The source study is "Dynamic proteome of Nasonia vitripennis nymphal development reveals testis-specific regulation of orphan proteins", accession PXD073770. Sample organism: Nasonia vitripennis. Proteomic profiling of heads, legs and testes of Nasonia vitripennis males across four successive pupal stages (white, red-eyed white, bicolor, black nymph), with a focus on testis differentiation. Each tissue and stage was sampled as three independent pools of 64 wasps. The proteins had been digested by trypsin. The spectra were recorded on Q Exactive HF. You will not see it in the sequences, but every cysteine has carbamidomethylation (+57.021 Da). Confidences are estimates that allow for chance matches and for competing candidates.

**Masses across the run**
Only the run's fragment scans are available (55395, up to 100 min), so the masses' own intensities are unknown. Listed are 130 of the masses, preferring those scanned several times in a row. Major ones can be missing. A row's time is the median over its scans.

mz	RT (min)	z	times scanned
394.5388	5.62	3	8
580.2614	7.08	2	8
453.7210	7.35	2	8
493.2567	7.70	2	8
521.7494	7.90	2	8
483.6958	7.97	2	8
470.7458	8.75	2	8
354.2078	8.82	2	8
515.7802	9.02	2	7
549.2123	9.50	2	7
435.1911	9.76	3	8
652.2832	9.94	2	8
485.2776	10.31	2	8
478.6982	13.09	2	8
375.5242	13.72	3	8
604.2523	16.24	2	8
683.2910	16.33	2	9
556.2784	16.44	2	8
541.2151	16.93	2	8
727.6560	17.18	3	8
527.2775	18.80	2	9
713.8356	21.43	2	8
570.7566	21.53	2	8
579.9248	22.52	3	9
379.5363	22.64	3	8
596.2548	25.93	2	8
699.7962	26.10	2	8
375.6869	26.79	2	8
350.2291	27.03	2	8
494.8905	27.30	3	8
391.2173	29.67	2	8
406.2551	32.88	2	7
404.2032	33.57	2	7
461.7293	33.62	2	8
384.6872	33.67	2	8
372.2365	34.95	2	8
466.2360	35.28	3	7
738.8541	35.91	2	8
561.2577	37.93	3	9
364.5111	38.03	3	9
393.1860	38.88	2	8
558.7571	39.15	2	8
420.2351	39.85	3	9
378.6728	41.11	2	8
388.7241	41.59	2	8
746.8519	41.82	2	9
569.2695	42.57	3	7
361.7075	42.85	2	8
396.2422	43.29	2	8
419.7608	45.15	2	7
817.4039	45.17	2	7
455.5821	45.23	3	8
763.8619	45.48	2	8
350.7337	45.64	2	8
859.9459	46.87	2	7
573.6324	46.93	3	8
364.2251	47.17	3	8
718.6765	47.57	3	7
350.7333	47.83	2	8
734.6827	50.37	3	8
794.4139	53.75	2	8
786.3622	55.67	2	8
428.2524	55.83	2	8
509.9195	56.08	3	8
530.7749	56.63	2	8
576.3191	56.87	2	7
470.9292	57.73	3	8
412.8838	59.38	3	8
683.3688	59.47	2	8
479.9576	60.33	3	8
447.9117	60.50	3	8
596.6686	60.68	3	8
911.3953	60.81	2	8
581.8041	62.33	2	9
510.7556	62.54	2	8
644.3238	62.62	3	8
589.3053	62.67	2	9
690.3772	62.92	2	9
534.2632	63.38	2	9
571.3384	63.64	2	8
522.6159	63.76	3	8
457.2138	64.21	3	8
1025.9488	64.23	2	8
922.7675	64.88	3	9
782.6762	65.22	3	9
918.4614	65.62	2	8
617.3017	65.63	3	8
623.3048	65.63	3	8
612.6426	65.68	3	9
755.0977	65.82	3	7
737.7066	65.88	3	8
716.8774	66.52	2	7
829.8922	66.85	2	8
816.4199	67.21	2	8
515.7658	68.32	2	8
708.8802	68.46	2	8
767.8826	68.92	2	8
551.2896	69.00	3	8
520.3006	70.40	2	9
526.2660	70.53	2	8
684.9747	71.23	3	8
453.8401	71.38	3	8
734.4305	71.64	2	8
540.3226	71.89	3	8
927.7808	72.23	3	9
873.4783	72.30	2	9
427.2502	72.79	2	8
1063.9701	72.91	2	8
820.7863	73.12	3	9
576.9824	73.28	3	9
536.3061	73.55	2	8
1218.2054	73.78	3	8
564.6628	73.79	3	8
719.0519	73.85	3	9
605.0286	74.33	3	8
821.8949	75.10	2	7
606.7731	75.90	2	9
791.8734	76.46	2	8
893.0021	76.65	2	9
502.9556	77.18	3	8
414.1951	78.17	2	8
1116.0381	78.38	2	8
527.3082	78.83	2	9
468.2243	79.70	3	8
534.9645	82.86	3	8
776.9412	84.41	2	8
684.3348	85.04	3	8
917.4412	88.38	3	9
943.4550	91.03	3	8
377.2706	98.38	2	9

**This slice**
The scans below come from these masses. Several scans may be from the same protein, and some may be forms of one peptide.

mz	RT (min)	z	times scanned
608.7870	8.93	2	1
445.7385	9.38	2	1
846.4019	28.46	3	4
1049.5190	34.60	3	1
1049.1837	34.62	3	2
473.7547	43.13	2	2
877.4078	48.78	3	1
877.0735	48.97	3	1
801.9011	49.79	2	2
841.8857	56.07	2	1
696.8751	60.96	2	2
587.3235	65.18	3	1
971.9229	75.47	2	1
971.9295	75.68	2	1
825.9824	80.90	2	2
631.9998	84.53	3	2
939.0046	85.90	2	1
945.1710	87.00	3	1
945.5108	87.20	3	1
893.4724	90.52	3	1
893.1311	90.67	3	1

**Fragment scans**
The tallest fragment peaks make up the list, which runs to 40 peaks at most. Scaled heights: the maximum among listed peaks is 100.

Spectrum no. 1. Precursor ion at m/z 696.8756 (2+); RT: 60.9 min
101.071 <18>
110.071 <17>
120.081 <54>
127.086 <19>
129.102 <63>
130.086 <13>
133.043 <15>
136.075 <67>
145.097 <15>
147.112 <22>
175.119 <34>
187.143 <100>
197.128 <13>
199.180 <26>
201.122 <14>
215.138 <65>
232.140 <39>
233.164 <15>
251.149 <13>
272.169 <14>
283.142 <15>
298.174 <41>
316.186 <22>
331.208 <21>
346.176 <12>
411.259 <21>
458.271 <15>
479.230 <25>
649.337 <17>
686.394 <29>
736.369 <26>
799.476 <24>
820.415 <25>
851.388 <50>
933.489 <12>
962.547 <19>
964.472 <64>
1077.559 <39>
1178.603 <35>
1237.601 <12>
What it could be:
#1 TPFLIGVSGGTASGK isolated at M+1, 55%
#2 YNINGEERRIK isolated at M+1, 15%
Source protein: uridine/cytidine kinase (100121526, A0A7M7GEK2), if the peptide is right
Fragment matches, assuming the first:
- 129.102: y(1)-H2O
- 120.081: immonium F
- 820.415: y(10)
- 147.112: y(1)
- 130.086: y(1)-NH3
- 933.489: y(11)
- 346.176: b(3)

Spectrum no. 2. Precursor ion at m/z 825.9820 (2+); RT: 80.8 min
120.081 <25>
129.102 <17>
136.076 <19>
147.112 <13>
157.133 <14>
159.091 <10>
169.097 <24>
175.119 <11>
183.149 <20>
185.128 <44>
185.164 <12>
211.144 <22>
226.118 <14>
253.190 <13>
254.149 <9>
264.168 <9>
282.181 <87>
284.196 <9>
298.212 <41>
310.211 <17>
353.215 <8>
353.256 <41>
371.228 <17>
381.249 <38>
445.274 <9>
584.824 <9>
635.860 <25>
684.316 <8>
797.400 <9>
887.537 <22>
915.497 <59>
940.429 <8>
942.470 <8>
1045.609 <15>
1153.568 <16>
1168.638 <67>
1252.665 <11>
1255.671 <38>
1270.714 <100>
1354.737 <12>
What it could be:
#1 APLVPQGTPVVNALFK, 90%
Source protein: inositol-3-phosphate synthase (100120488, A0A7M7G4S9)
Fragment matches:
- 1270.714: y(12)
- 282.181: b(3)
- 353.256: a(4)
- 381.249: b(4)
- 635.860: y(12)^2+
- 120.081: immonium F
- 169.097: b(2)
- 887.537: y(8)
- 129.102: y(1)-H2O
- 310.211: int PLV
- 1045.609: y(10)
- 147.112: y(1)
- 264.168: b(3)-H2O

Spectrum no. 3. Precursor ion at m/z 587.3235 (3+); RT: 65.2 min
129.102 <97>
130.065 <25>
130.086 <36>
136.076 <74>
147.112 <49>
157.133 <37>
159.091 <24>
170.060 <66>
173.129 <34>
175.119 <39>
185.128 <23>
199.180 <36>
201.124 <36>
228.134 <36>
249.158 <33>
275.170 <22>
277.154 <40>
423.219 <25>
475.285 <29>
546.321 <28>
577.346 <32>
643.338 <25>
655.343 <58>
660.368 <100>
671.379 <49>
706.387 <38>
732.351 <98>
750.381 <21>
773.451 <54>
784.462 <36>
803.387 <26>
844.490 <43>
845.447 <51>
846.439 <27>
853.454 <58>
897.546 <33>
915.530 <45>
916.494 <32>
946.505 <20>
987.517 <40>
What it could be:
#1 SSGAKDSVLAAINASLQK, 99%
Source protein: Uncharacterized protein (100680151, A0A7M7GKQ9)
Fragment matches:
- 660.368: y(6)
- 732.351: b(8)
- 129.102: y(1)-H2O
- 773.451: y(7)
- 845.447: b(9)
- 147.112: y(1)
- 915.530: y(9)
- 844.490: y(8)
- 987.517: b(11)
- 130.086: y(1)-NH3
- 475.285: y(4)
- 546.321: y(5)
- 423.219: b(9)^2+
- 643.338: b(14)^2+
- 275.170: y(2)

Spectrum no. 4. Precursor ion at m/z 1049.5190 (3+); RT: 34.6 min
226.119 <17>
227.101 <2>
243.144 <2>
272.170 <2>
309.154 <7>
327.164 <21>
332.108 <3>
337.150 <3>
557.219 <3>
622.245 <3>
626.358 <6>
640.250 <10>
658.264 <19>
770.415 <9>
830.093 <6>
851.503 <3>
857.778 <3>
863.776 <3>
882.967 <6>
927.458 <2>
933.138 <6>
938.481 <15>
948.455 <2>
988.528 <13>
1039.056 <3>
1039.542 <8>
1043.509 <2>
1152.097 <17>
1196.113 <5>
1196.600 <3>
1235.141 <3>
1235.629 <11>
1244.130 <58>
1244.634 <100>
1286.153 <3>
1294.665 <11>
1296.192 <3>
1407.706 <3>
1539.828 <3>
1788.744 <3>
What it could be:
#1 SDEPQTPSPETPNPQPQHQPTPKPSGIPR isolated at M+2, 90%
Source protein: Uncharacterized protein (100680151, A0A7M7GKQ9)
Fragment matches:
- 1244.634: y(23)^2+ 13C
- 1244.130: y(23)^2+
- 327.164: int PQT
- 658.264: b(6)
- 1152.097: y(21)^2+
- 226.119: int PQ
- 938.481: y(26)^3+
- 988.528: y(18)^2+
- 1235.629: y(23)-NH3^2+
- 1294.665: y(24)^2+
- 640.250: b(6)-H2O
- 770.415: y(14)^2+
- 309.154: int PNP
- 882.967: y(16)^2+
- 626.358: y(6)
- 851.503: y(8)
- 1039.056: y(19)^2+
- 557.219: b(5)
- 1539.828: y(14)
- 1235.141: y(23)-H2O^2+
- 1286.153: y(24)-NH3^2+
- 332.108: b(3)
- 272.170: y(2)
- 227.101: int EP

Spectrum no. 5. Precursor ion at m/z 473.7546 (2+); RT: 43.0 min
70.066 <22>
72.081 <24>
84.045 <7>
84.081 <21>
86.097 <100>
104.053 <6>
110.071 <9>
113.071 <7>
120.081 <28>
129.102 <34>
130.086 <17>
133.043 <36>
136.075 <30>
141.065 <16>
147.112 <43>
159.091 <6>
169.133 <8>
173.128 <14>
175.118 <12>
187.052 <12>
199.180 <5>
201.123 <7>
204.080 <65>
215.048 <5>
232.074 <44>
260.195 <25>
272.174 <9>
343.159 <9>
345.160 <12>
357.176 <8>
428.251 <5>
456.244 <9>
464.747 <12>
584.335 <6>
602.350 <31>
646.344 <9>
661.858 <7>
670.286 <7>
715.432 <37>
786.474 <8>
What it could be:
#1 CAIENVLK, 99%
Source protein: inositol-3-phosphate synthase (100120488, A0A7M7G4S9)
Fragment matches:
- 86.097: immonium L/I
- 204.080: a(2)
- 232.074: b(2)
- 147.112: y(1)
- 715.432: y(6)
- 133.043: a(1)
- 129.102: y(1)-H2O
- 602.350: y(5)
- 260.195: y(2)
- 72.081: immonium V
- 84.081: immonium K-NH3
- 130.086: y(1)-NH3
- 464.747: parent-H2O^2+
- 345.160: b(3)
- 343.159: int ENV
- 456.244: int IENV
- 786.474: y(7)
- 357.176: int IEN
- 670.286: b(6)-NH3
- 84.045: immonium E-H2O
- 584.335: y(5)-H2O

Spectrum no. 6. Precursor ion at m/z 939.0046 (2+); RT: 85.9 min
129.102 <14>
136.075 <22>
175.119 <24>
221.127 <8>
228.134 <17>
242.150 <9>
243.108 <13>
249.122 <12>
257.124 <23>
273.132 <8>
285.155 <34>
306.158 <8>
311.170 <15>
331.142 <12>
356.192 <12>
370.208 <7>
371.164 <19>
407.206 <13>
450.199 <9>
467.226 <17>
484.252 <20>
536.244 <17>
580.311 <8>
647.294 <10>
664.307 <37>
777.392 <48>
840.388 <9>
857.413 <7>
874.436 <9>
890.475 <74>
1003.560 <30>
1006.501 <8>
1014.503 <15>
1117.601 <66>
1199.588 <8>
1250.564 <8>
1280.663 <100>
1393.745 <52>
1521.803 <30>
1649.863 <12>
What it could be:
#1 INGAQLYNILLQETMR, 99%
Source protein: Uncharacterized protein (100680151, A0A7M7GKQ9)
Fragment matches:
- 1280.663: y(10)
- 890.475: y(7)
- 1117.601: y(9)
- 1393.745: y(11)
- 777.392: y(6)
- 664.307: y(5)
- 285.155: b(3)
- 1003.560: y(8)
- 1521.803: y(12)
- 175.119: y(1)
- 257.124: int GAQ
- 136.075: immonium Y
- 484.252: b(5)
- 371.164: int NGAQ
- 536.244: y(4)
- 467.226: b(5)-NH3
- 228.134: b(2)
- 407.206: y(3)
- 243.108: int NGA
- 356.192: b(4)
- 1649.863: y(14)
- 242.150: int QL
- 874.436: b(8)
- 306.158: y(2)
- 580.311: b(6)-NH3
- 857.413: b(8)-NH3
- 370.208: int GAQL

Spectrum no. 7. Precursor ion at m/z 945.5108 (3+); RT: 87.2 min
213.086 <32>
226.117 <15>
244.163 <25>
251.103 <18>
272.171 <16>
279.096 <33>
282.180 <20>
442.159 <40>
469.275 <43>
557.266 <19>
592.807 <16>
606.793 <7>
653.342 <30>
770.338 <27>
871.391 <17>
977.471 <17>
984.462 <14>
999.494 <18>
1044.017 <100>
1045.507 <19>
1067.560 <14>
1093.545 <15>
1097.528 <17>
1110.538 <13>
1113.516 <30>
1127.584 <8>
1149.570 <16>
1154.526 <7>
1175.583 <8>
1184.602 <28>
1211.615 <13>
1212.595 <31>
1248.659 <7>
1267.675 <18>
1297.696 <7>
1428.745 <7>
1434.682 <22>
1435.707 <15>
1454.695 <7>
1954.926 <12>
What it could be:
#1 RNAEDGEVIEVLQITVDQLEIPQPK isolated at M+1, 80%
#2 RNAEDGEVIEVLQ[+0.9840]ITVDQLEIPQPK, 5%
Source protein: Uncharacterized protein (100680151, A0A7M7GKQ9)
Fragment matches, assuming the first:
- 469.275: y(4)
- 1212.595: b(11)
- 1113.516: b(10)
- 244.163: y(2)
- 557.266: b(10)^2+
- 1267.675: y(11)
- 871.391: b(8)
- 1435.707: b(13)-H2O
- 1067.560: y(9)
- 984.462: b(9)
- 606.793: b(11)^2+

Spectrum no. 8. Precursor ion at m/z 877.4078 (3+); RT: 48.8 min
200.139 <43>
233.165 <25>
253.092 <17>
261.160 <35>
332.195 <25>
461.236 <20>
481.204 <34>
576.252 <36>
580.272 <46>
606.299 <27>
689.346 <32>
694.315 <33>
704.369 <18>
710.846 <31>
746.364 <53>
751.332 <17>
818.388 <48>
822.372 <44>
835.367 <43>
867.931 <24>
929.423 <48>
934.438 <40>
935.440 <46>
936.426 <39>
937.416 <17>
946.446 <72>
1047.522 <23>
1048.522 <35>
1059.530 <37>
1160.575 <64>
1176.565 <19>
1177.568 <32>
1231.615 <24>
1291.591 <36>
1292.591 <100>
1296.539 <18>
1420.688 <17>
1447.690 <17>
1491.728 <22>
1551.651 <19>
What it could be:
#1 HDEVVNGANSSADTATIQEIDENAK isolated at M+2, 99%
Source protein: Uncharacterized protein (100680151, A0A7M7GKQ9)
Fragment matches:
- 946.446: y(8)
- 1160.575: y(10)
- 818.388: y(7)
- 929.423: y(8)-NH3
- 580.272: b(5)
- 822.372: b(8)
- 200.139: y(2)-H2O
- 1059.530: y(9)
- 481.204: b(4)
- 694.315: b(6)
- 689.346: y(6)
- 332.195: y(3)
- 1231.615: y(11)
- 461.236: y(4)
- 1551.651: b(16)-H2O
- 1296.539: b(13)
- 1447.690: y(13)
- 751.332: b(7)
- 253.092: b(2)

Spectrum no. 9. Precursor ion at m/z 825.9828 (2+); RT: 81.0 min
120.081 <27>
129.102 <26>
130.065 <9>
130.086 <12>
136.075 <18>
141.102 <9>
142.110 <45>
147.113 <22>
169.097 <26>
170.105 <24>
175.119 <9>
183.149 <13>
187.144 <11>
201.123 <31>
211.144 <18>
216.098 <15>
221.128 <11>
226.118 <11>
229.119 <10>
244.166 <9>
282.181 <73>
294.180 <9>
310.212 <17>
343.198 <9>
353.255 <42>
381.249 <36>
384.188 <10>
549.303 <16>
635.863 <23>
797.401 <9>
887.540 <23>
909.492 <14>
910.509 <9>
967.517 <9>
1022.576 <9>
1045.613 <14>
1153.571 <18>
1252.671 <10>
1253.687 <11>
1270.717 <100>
The same precursor as scan 2 and at about the same time. The peaks in common include scan 2's b(2), b(3), b(4), y(1), y(8), y(10), y(12) and y(12)^2+.
What it could be:
#1 APLVPQGTPVVNALFK, 90%
Source protein: inositol-3-phosphate synthase (100120488, A0A7M7G4S9)
Fragment matches:
- 1270.717: y(12)
- 282.181: b(3)
- 353.255: a(4)
- 381.249: b(4)
- 120.081: immonium F
- 129.102: y(1)-H2O
- 169.097: b(2)
- 887.540: y(8)
- 635.863: y(12)^2+
- 147.113: y(1)
- 211.144: int PL
- 310.212: int PLV
- 1045.613: y(10)
- 183.149: int PL-CO
- 130.086: y(1)-NH3
- 1253.687: y(12)-NH3
- 226.118: int PQ
- 384.188: int PQGT
- 141.102: a(2)
- 294.180: y(2)

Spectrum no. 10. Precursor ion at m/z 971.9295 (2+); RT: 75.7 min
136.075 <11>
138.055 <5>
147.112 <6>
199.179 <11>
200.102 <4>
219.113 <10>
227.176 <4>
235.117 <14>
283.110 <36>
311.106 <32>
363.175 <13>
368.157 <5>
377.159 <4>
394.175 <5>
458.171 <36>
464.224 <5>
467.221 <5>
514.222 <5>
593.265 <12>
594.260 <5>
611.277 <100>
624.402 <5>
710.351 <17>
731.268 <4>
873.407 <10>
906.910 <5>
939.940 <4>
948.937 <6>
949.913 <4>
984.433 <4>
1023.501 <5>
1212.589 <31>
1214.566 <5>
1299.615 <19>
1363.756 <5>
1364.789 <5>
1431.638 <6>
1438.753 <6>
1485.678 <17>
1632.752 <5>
What it could be:
#1 M[+15.9949]YFGESPLEYVPHQTE, 99%
Source protein: Uncharacterized protein (100680151, A0A7M7GKQ9)
Fragment matches:
- 611.277: y(5)
- 283.110: a(2)
- 458.171: b(3)
- 311.106: b(2)
- 1212.589: y(10)
- 1299.615: y(11)
- 1485.678: y(13)
- 710.351: y(6)
- 235.117: int PH
- 363.175: int PHQ
- 593.265: y(5)-H2O
- 136.075: immonium Y
- 873.407: y(7)
- 368.157: int YFG
- 394.175: b(3)-CH4SO
- 464.224: int PHQT
- 514.222: y(4)
- 1632.752: y(14)
- 731.268: b(6)
- 984.433: y(8)-H2O

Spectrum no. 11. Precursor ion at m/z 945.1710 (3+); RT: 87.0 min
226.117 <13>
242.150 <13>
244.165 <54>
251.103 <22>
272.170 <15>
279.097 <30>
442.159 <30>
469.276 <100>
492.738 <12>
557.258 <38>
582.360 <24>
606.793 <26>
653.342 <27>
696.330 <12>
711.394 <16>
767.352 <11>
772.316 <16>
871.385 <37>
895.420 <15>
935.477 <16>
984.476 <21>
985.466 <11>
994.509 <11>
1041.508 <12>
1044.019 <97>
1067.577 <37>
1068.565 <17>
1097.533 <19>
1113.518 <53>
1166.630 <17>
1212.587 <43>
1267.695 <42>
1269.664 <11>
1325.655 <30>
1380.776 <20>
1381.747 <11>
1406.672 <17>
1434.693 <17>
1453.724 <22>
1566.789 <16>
What it could be:
#1 RNAEDGEVIEVLQITVDQLEIPQPK, 99%
Source protein: Uncharacterized protein (100680151, A0A7M7GKQ9)
Fragment matches:
- 469.276: y(4)
- 244.165: y(2)
- 1113.518: b(10)
- 1212.587: b(11)
- 1267.695: y(11)
- 557.258: b(10)^2+
- 871.385: b(8)
- 1067.577: y(9)
- 1325.655: b(12)
- 606.793: b(11)^2+
- 582.360: y(5)
- 1453.724: b(13)
- 984.476: b(9)
- 1380.776: y(12)
- 1166.630: y(10)
- 711.394: y(6)
- 1566.789: b(14)
- 772.316: b(7)
- 226.117: int PQ
- 242.150: int LQ
- 492.738: b(9)^2+

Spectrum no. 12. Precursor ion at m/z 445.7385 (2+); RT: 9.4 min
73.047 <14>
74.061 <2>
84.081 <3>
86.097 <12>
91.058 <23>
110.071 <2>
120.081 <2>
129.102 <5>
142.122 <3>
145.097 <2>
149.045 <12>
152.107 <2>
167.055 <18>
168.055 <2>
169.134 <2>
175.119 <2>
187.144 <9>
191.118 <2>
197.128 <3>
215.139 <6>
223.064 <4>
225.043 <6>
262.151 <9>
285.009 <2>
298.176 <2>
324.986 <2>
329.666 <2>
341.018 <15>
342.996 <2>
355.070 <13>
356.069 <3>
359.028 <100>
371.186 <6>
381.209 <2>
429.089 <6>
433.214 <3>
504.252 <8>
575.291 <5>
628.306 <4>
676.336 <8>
What it could be:
#1 LTTAANSGR, 99%
Source protein: Uncharacterized protein (100680151, A0A7M7GKQ9)
Fragment matches:
- 86.097: immonium L/I
- 187.144: a(2)
- 504.252: y(5)
- 676.336: y(7)
- 215.139: b(2)
- 575.291: y(6)
- 197.128: b(2)-H2O
- 433.214: y(4)
- 298.176: b(3)-H2O
- 329.666: y(7)-H2O^2+
- 175.119: y(1)
- 74.061: immonium T

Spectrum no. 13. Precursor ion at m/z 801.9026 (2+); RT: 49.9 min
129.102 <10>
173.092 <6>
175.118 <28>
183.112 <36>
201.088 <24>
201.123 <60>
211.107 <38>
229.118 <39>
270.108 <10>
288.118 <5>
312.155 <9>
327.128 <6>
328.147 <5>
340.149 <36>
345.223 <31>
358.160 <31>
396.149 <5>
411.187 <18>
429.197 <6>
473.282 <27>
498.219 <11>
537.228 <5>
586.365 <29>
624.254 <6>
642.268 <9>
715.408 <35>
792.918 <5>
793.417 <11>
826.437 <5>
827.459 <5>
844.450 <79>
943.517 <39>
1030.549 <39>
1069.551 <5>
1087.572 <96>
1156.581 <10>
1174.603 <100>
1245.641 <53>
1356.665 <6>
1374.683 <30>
What it could be:
#1 EVEASGSVEEIQGIR, 99%
Source protein: Uncharacterized protein (100680151, A0A7M7GKQ9)
Fragment matches:
- 1174.603: y(11)
- 1087.572: y(10)
- 844.450: y(7)
- 201.123: a(2)
- 1245.641: y(12)
- 943.517: y(8)
- 229.118: b(2)
- 1030.549: y(9)
- 211.107: b(2)-H2O
- 340.149: b(3)-H2O
- 715.408: y(6)
- 358.160: b(3)
- 345.223: y(3)
- 1374.683: y(13)
- 586.365: y(5)
- 175.118: y(1)
- 473.282: y(4)
- 201.088: int EA
- 411.187: b(4)-H2O
- 498.219: b(5)-H2O
- 270.108: int EAS-H2O
- 642.268: b(7)-H2O
- 429.197: b(4)
- 1356.665: y(13)-H2O
- 173.092: int EA-CO
- 1069.551: y(10)-H2O
- 288.118: int EAS
- 826.437: y(7)-H2O

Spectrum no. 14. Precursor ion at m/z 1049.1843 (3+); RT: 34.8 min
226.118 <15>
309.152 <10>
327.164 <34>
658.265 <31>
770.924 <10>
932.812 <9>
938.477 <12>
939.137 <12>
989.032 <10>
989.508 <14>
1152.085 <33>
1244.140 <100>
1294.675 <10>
What it could be:
#1 SDEPQTPSPETPNPQPQHQPTPKPSGIPR isolated at M+1, 60%
Source protein: Uncharacterized protein (100680151, A0A7M7GKQ9), if the peptide is right
Fragment matches:
- 1244.140: y(23)^2+
- 327.164: int PQT
- 1152.085: y(21)^2+
- 658.265: b(6)
- 226.118: int PQ
- 938.477: y(26)^3+
- 1294.675: y(24)^2+

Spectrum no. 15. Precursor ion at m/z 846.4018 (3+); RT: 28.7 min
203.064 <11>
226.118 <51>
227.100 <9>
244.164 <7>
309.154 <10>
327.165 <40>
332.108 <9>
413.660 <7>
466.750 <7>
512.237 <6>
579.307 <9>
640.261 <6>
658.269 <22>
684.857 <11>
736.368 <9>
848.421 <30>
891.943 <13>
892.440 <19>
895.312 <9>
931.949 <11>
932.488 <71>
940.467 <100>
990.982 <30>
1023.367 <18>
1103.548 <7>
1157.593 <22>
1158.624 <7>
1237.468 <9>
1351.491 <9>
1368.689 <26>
What it could be:
#1 SDEPQTPSPETPNPQPQHQPTPK, 90%
Source protein: Uncharacterized protein (100680151, A0A7M7GKQ9)
Fragment matches:
- 940.467: y(17)^2+
- 932.488: y(8)
- 226.118: int PQ
- 327.165: int PQT
- 848.421: y(15)^2+
- 990.982: y(18)^2+
- 1368.689: y(12)
- 658.269: b(6)
- 1157.593: y(10)
- 892.440: y(16)^2+ 13C
- 891.943: y(16)^2+
- 203.064: b(2)
- 684.857: y(12)^2+
- 931.949: y(17)-NH3^2+
- 309.154: int PNP
- 332.108: b(3)
- 579.307: y(10)^2+
- 227.100: int EP
- 466.750: y(8)^2+
- 1103.548: y(20)^2+
- 244.164: y(2)
- 640.261: b(6)-H2O
- 512.237: int PSPET

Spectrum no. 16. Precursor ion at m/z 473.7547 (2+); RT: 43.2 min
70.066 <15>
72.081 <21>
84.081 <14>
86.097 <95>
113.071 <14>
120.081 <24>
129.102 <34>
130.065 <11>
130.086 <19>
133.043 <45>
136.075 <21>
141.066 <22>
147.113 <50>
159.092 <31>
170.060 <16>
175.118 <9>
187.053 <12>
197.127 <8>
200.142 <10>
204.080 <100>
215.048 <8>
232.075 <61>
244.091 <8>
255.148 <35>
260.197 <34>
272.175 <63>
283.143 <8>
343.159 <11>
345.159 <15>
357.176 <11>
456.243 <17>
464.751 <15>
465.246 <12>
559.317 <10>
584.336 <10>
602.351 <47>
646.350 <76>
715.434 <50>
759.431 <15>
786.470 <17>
The same precursor as scan 5 and at about the same time. The peaks in common include that scan's b(2), b(3), y(1), y(2), y(5), y(6) and y(7).
What it could be:
#1 CAIENVLK, 99%
Source protein: inositol-3-phosphate synthase (100120488, A0A7M7G4S9)
Fragment matches:
- 204.080: a(2)
- 86.097: immonium L/I
- 232.075: b(2)
- 715.434: y(6)
- 147.113: y(1)
- 602.351: y(5)
- 133.043: a(1)
- 260.197: y(2)
- 129.102: y(1)-H2O
- 72.081: immonium V
- 130.086: y(1)-NH3
- 786.470: y(7)
- 456.243: int IENV
- 345.159: b(3)
- 464.751: parent-H2O^2+
- 84.081: immonium K-NH3
- 465.246: parent-NH3^2+
- 357.176: int IEN
- 343.159: int ENV
- 584.336: y(5)-H2O
- 244.091: int EN

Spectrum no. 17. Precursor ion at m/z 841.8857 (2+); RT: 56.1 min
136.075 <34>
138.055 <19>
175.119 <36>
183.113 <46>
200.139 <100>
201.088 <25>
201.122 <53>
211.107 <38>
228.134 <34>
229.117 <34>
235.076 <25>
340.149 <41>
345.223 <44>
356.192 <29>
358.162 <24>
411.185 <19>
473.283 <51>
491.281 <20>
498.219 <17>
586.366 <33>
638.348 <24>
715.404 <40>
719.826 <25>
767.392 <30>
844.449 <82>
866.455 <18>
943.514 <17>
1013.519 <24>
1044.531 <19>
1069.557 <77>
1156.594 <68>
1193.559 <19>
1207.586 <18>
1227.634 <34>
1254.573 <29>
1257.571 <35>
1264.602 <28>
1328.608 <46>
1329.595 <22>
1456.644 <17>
Against scan 13, this peptide measures about 79.97 Da heavier. Recurring here: that scan's b(3), y(1), y(3), y(4), y(5), y(6), y(7) and y(8). Shifted by that mass: that scan's y(11) to 1254.573.
What it could be:
#1 EVEASGS[+79.9663]VEEIQGIR, 95%
Source protein: Uncharacterized protein (100680151, A0A7M7GKQ9)
Fragment matches:
- 844.449: y(7)
- 1069.557: y(10)-H3PO4
- 1156.594: y(11)-H3PO4
- 201.122: a(2)
- 473.283: y(4)
- 345.223: y(3)
- 340.149: b(3)-H2O
- 715.404: y(6)
- 211.107: b(2)-H2O
- 175.119: y(1)
- 229.117: b(2)
- 1227.634: y(12)-H3PO4
- 586.366: y(5)
- 1254.573: y(11)
- 201.088: int EA
- 358.162: b(3)
- 411.185: b(4)-H2O
- 943.514: y(8)
- 498.219: b(5)-H2O

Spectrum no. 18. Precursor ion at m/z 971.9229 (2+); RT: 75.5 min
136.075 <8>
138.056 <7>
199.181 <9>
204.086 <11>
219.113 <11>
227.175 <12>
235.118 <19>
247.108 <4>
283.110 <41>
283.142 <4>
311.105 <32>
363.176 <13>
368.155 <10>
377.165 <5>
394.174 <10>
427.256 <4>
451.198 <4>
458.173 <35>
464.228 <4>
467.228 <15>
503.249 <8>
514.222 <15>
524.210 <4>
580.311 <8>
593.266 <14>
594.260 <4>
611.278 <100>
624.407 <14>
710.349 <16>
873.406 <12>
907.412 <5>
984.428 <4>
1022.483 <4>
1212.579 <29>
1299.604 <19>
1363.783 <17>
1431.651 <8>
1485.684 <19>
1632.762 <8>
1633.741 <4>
Same precursor as scan 10 and at about the same time. Recurring here: scan 10's y(4), y(5), y(6), y(7), y(10), y(11), y(13) and y(14).
What it could be:
#1 M[+15.9949]YFGESPLEYVPHQTE, 90%
Source protein: Uncharacterized protein (100680151, A0A7M7GKQ9)
Fragment matches:
- 611.278: y(5)
- 283.110: a(2)
- 458.173: b(3)
- 311.105: b(2)
- 1212.579: y(10)
- 1485.684: y(13)
- 235.118: int PH
- 1299.604: y(11)
- 710.349: y(6)
- 514.222: y(4)
- 593.266: y(5)-H2O
- 363.176: int PHQ
- 873.406: y(7)
- 394.174: b(3)-CH4SO
- 136.075: immonium Y
- 503.249: int PLEY
- 1632.762: y(14)
- 377.165: y(3)
- 247.108: b(2)-CH4SO
- 984.428: y(8)-H2O
- 451.198: b(4)-CH4SO
- 594.260: y(5)-NH3

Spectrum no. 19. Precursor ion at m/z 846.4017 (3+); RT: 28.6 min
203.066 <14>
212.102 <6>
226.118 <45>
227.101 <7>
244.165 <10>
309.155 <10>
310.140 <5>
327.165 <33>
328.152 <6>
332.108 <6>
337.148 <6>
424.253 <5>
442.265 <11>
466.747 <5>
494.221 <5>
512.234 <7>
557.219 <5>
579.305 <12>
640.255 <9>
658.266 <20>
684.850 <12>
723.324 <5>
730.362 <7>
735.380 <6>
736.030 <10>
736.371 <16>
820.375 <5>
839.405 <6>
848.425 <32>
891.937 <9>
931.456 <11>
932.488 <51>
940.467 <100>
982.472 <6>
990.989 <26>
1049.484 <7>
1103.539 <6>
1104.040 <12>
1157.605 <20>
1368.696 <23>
The same precursor as scan 15 and at about the same time. Shared peaks include that scan's y(10)^2+, y(12), y(12)^2+, y(15)^2+, y(16)^2+, y(17)^2+, y(18)^2+ and y(20)^2+.
What it could be:
#1 SDEPQTPSPETPNPQPQHQPTPK, 99%
Source protein: Uncharacterized protein (100680151, A0A7M7GKQ9)
Fragment matches:
- 940.467: y(17)^2+
- 932.488: y(8)
- 226.118: int PQ
- 327.165: int PQT
- 848.425: y(15)^2+
- 990.989: y(18)^2+
- 1368.696: y(12)
- 1157.605: y(10)
- 658.266: b(6)
- 736.371: y(20)^3+ 13C
- 203.066: b(2)
- 684.850: y(12)^2+
- 579.305: y(10)^2+
- 1104.040: y(20)^2+ 13C
- 931.456: y(17)-H2O^2+
- 442.265: y(4)
- 244.165: y(2)
- 309.155: int PNP
- 736.030: y(20)^3+
- 891.937: y(16)^2+
- 640.255: b(6)-H2O
- 512.234: int PSPET
- 227.101: int EP
- 212.102: int PN
- 982.472: y(18)-NH3^2+
- 1103.539: y(20)^2+
- 332.108: b(3)
- 735.380: y(13)^2+
- 557.219: b(5)
- 424.253: y(4)-H2O
- 466.747: y(8)^2+

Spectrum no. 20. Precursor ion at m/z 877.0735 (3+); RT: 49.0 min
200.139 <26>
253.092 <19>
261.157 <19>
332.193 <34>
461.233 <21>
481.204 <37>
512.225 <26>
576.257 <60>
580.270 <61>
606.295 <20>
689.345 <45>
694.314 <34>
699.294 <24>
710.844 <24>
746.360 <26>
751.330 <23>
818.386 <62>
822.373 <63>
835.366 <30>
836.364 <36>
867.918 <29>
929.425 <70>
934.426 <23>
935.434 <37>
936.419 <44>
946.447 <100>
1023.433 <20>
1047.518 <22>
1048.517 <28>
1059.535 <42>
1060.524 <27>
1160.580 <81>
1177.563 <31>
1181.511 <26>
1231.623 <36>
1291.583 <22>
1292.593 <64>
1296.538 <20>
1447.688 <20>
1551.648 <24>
What it could be:
#1 HDEVVNGANSSADTATIQEIDENAK isolated at M+1, 99%
Source protein: Uncharacterized protein (100680151, A0A7M7GKQ9)
Fragment matches:
- 946.447: y(8)
- 1160.580: y(10)
- 929.425: y(8)-NH3
- 822.373: b(8)
- 818.386: y(7)
- 580.270: b(5)
- 576.257: y(5)
- 689.345: y(6)
- 936.419: b(9)
- 1059.535: y(9)
- 481.204: b(4)
- 1231.623: y(11)
- 332.193: y(3)
- 694.314: b(6)
- 1181.511: b(12)
- 512.225: b(10)^2+
- 200.139: y(2)-H2O
- 1551.648: b(16)-H2O
- 699.294: b(14)^2+
- 751.330: b(7)
- 461.233: y(4)
- 1023.433: b(10)
- 1447.688: y(13)
- 1296.538: b(13)
- 253.092: b(2)

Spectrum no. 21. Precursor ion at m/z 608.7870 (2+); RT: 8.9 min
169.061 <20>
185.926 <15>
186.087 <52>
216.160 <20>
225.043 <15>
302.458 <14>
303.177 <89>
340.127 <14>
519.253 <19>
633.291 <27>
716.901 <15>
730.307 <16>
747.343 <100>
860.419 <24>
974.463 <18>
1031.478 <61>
What it could be:
#1 GQGNINNTDQR, 99%
Source protein: Protein SEC13 homolog (100115052, A0A7M7G1W8)
Fragment matches:
- 747.343: y(6)
- 303.177: y(2)
- 1031.478: y(9)
- 186.087: b(2)
- 633.291: y(5)
- 860.419: y(7)
- 169.061: b(2)-NH3
- 519.253: y(4)
- 974.463: y(8)
- 730.307: y(6)-NH3
- 340.127: b(4)-NH3

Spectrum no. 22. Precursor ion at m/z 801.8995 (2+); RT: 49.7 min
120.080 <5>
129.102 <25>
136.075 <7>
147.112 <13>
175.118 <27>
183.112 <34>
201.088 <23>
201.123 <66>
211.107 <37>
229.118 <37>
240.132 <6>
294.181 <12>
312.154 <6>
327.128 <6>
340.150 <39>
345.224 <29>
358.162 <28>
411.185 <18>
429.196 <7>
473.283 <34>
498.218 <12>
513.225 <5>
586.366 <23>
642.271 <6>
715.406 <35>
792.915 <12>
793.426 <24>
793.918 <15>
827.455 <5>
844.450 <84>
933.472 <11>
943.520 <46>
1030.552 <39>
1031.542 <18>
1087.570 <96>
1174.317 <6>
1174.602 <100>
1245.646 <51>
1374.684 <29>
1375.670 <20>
Same precursor as scan 13 and at about the same time. Recurring here: that scan's y(6), y(7), y(8), y(9), y(10), y(11), y(12) and y(13).
What it could be:
#1 EVEASGSVEEIQGIR, 99%
Source protein: Uncharacterized protein (100680151, A0A7M7GKQ9)
Fragment matches:
- 1174.602: y(11)
- 1087.570: y(10)
- 844.450: y(7)
- 201.123: a(2)
- 1245.646: y(12)
- 943.520: y(8)
- 1030.552: y(9)
- 340.150: b(3)-H2O
- 211.107: b(2)-H2O
- 229.118: b(2)
- 715.406: y(6)
- 473.283: y(4)
- 345.224: y(3)
- 1374.684: y(13)
- 358.162: b(3)
- 175.118: y(1)
- 586.366: y(5)
- 201.088: int EA
- 411.185: b(4)-H2O
- 498.218: b(5)-H2O
- 429.196: b(4)
- 642.271: b(7)-H2O

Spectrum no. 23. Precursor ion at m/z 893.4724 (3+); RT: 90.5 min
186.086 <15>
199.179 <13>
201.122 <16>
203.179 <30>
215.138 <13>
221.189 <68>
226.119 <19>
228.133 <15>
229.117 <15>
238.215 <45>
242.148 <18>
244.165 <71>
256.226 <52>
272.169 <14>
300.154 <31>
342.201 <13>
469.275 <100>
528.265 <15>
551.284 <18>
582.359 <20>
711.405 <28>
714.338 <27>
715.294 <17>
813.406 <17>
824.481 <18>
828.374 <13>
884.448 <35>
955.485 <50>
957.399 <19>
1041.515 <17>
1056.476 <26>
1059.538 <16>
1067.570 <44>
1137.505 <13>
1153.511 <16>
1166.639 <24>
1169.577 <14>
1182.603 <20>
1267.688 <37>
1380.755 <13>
What it could be:
#1 NAEDGEVIEVLQITVDQLEIPQPK isolated at M+1, 99%
Source protein: Uncharacterized protein (100680151, A0A7M7GKQ9)
Fragment matches:
- 469.275: y(4)
- 244.165: y(2)
- 1067.570: y(9)
- 1267.688: y(11)
- 711.405: y(6)
- 1056.476: b(10)
- 1166.639: y(10)
- 582.359: y(5)
- 226.119: int PQ
- 957.399: b(9)
- 242.148: int LQ
- 824.481: y(7)
- 715.294: b(7)
- 201.122: int TV
- 186.086: b(2)
- 229.117: int EV
- 1169.577: b(11)
- 1380.755: y(12)
- 342.201: int EVI
- 215.138: int IT
- 828.374: b(8)

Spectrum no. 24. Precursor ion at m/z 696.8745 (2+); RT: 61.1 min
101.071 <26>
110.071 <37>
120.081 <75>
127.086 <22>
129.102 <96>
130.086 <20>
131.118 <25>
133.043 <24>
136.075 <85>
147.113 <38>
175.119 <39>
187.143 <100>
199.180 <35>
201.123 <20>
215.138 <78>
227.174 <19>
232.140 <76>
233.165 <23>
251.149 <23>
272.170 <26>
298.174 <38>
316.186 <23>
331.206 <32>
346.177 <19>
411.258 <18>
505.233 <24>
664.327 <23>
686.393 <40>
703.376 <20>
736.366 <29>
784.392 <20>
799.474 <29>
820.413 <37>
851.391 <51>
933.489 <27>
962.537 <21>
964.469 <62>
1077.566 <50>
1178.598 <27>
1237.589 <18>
What it could be:
#1 TPFLIGVSGGTASGK isolated at M+1, 75%
Source protein: uridine/cytidine kinase (100121526, A0A7M7GEK2), if the peptide is right
Fragment matches:
- 129.102: y(1)-H2O
- 120.081: immonium F
- 147.113: y(1)
- 820.413: y(10)
- 933.489: y(11)
- 664.327: y(8)
- 130.086: y(1)-NH3
- 346.177: b(3)

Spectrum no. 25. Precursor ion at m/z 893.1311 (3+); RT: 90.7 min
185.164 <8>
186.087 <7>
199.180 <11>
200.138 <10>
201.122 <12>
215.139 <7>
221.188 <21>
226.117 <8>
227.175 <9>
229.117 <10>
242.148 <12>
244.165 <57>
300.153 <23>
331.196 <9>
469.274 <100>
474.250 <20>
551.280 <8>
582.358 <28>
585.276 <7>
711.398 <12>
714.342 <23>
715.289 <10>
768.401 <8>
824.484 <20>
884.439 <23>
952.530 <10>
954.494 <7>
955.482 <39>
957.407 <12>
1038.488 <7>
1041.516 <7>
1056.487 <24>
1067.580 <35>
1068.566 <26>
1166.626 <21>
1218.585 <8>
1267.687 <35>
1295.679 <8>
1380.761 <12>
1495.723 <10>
Compared with scan 11, the neutral mass is about 156.12 Da lighter. Shared peaks include scan 11's y(2), y(4), y(5), y(6), y(9), y(10), y(11) and y(12). Shifted by that mass: that scan's b(10) to 957.407 (b(9) here), b(11) to 1056.487 (b(10) here).
What it could be:
#1 NAEDGEVIEVLQITVDQLEIPQPK, 90%
Source protein: Uncharacterized protein (100680151, A0A7M7GKQ9)
Fragment matches:
- 469.274: y(4)
- 244.165: y(2)
- 1067.580: y(9)
- 1267.687: y(11)
- 582.358: y(5)
- 1056.487: b(10)
- 1166.626: y(10)
- 824.484: y(7)
- 242.148: int LQ
- 1380.761: y(12)
- 957.407: b(9)
- 711.398: y(6)
- 201.122: int TV
- 229.117: int EV
- 952.530: y(8)
- 715.289: b(7)
- 226.117: int PQ
- 186.087: b(2)
- 215.139: int IT
- 1038.488: b(10)-H2O

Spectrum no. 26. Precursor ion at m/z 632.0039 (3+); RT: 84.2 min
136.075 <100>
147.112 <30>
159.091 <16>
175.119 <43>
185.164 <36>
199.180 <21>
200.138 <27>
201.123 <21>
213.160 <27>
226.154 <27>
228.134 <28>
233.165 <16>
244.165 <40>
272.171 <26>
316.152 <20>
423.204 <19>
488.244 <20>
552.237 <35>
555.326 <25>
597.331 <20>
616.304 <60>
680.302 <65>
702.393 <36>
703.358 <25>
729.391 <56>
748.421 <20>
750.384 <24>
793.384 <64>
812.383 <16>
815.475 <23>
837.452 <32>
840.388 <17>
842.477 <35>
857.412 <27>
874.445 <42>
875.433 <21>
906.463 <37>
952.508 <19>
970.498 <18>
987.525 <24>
What it could be:
#1 INGAQLYNILLQETM[+15.9949]R isolated at M+1, 99%
Source protein: Uncharacterized protein (100680151, A0A7M7GKQ9)
Fragment matches:
- 136.075: immonium Y
- 680.302: y(5)
- 793.384: y(6)
- 616.304: y(5)-CH4SO
- 729.391: y(6)-CH4SO
- 175.119: y(1)
- 874.445: b(8)
- 906.463: y(7)
- 842.477: y(7)-CH4SO
- 552.237: y(4)
- 228.134: b(2)
- 200.138: a(2)
- 857.412: b(8)-NH3
- 987.525: b(9)
- 597.331: b(6)
- 488.244: y(4)-CH4SO
- 423.204: y(3)
- 970.498: b(9)-NH3

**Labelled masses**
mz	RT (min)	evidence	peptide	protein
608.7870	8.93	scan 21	GQGNINNTDQR	Protein SEC13 homolog (A0A7M7G1W8)
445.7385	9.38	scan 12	LTTAANSGR	Uncharacterized protein (A0A7M7GKQ9)
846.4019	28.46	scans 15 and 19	SDEPQTPSPETPNPQPQHQPTPK	Uncharacterized protein (A0A7M7GKQ9)
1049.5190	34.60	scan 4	SDEPQTPSPETPNPQPQHQPTPKPSGIPR isolated at M+2	Uncharacterized protein (A0A7M7GKQ9)
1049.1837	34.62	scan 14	SDEPQTPSPETPNPQPQHQPTPKPSGIPR isolated at M+1 (uncertain)	Uncharacterized protein (A0A7M7GKQ9), if the peptide is right
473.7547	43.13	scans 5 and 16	CAIENVLK	inositol-3-phosphate synthase (A0A7M7G4S9)
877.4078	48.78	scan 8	HDEVVNGANSSADTATIQEIDENAK isolated at M+2	Uncharacterized protein (A0A7M7GKQ9)
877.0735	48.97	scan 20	HDEVVNGANSSADTATIQEIDENAK isolated at M+1	Uncharacterized protein (A0A7M7GKQ9)
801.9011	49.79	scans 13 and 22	EVEASGSVEEIQGIR	Uncharacterized protein (A0A7M7GKQ9)
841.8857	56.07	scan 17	EVEASGS[+79.9663]VEEIQGIR	Uncharacterized protein (A0A7M7GKQ9)
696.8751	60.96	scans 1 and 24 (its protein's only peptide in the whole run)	TPFLIGVSGGTASGK isolated at M+1 (uncertain)	uridine/cytidine kinase (A0A7M7GEK2), if the peptide is right (rests on one peptide)
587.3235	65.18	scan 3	SSGAKDSVLAAINASLQK	Uncharacterized protein (A0A7M7GKQ9)
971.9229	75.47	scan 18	M[+15.9949]YFGESPLEYVPHQTE	Uncharacterized protein (A0A7M7GKQ9)
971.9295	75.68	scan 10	M[+15.9949]YFGESPLEYVPHQTE	Uncharacterized protein (A0A7M7GKQ9)
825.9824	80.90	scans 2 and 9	APLVPQGTPVVNALFK	inositol-3-phosphate synthase (A0A7M7G4S9)
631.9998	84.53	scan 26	INGAQLYNILLQETM[+15.9949]R isolated at M+1	Uncharacterized protein (A0A7M7GKQ9)
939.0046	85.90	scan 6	INGAQLYNILLQETMR	Uncharacterized protein (A0A7M7GKQ9)
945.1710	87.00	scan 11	RNAEDGEVIEVLQITVDQLEIPQPK	Uncharacterized protein (A0A7M7GKQ9)
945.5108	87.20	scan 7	RNAEDGEVIEVLQITVDQLEIPQPK isolated at M+1 (uncertain)	Uncharacterized protein (A0A7M7GKQ9)
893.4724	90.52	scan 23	NAEDGEVIEVLQITVDQLEIPQPK isolated at M+1	Uncharacterized protein (A0A7M7GKQ9)
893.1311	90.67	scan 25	NAEDGEVIEVLQITVDQLEIPQPK	Uncharacterized protein (A0A7M7GKQ9)

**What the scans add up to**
- Scans 2, 5, 9 and 16: 2 peptides of inositol-3-phosphate synthase (100120488, A0A7M7G4S9). These scans cover residues 471-486 and 489-496 of its 522 residues.
- Scans 3, 4, 6, 7, 8, 10, 11, 12, 13, 15, 17, 18, 19, 20, 22, 23, 25 and 26: 10 peptides of Uncharacterized protein (100680151, A0A7M7GKQ9). These scans cover residues 55-94, 100-128, 135-202 and 209-224 of its 224 residues. Scan 14 may belong here too.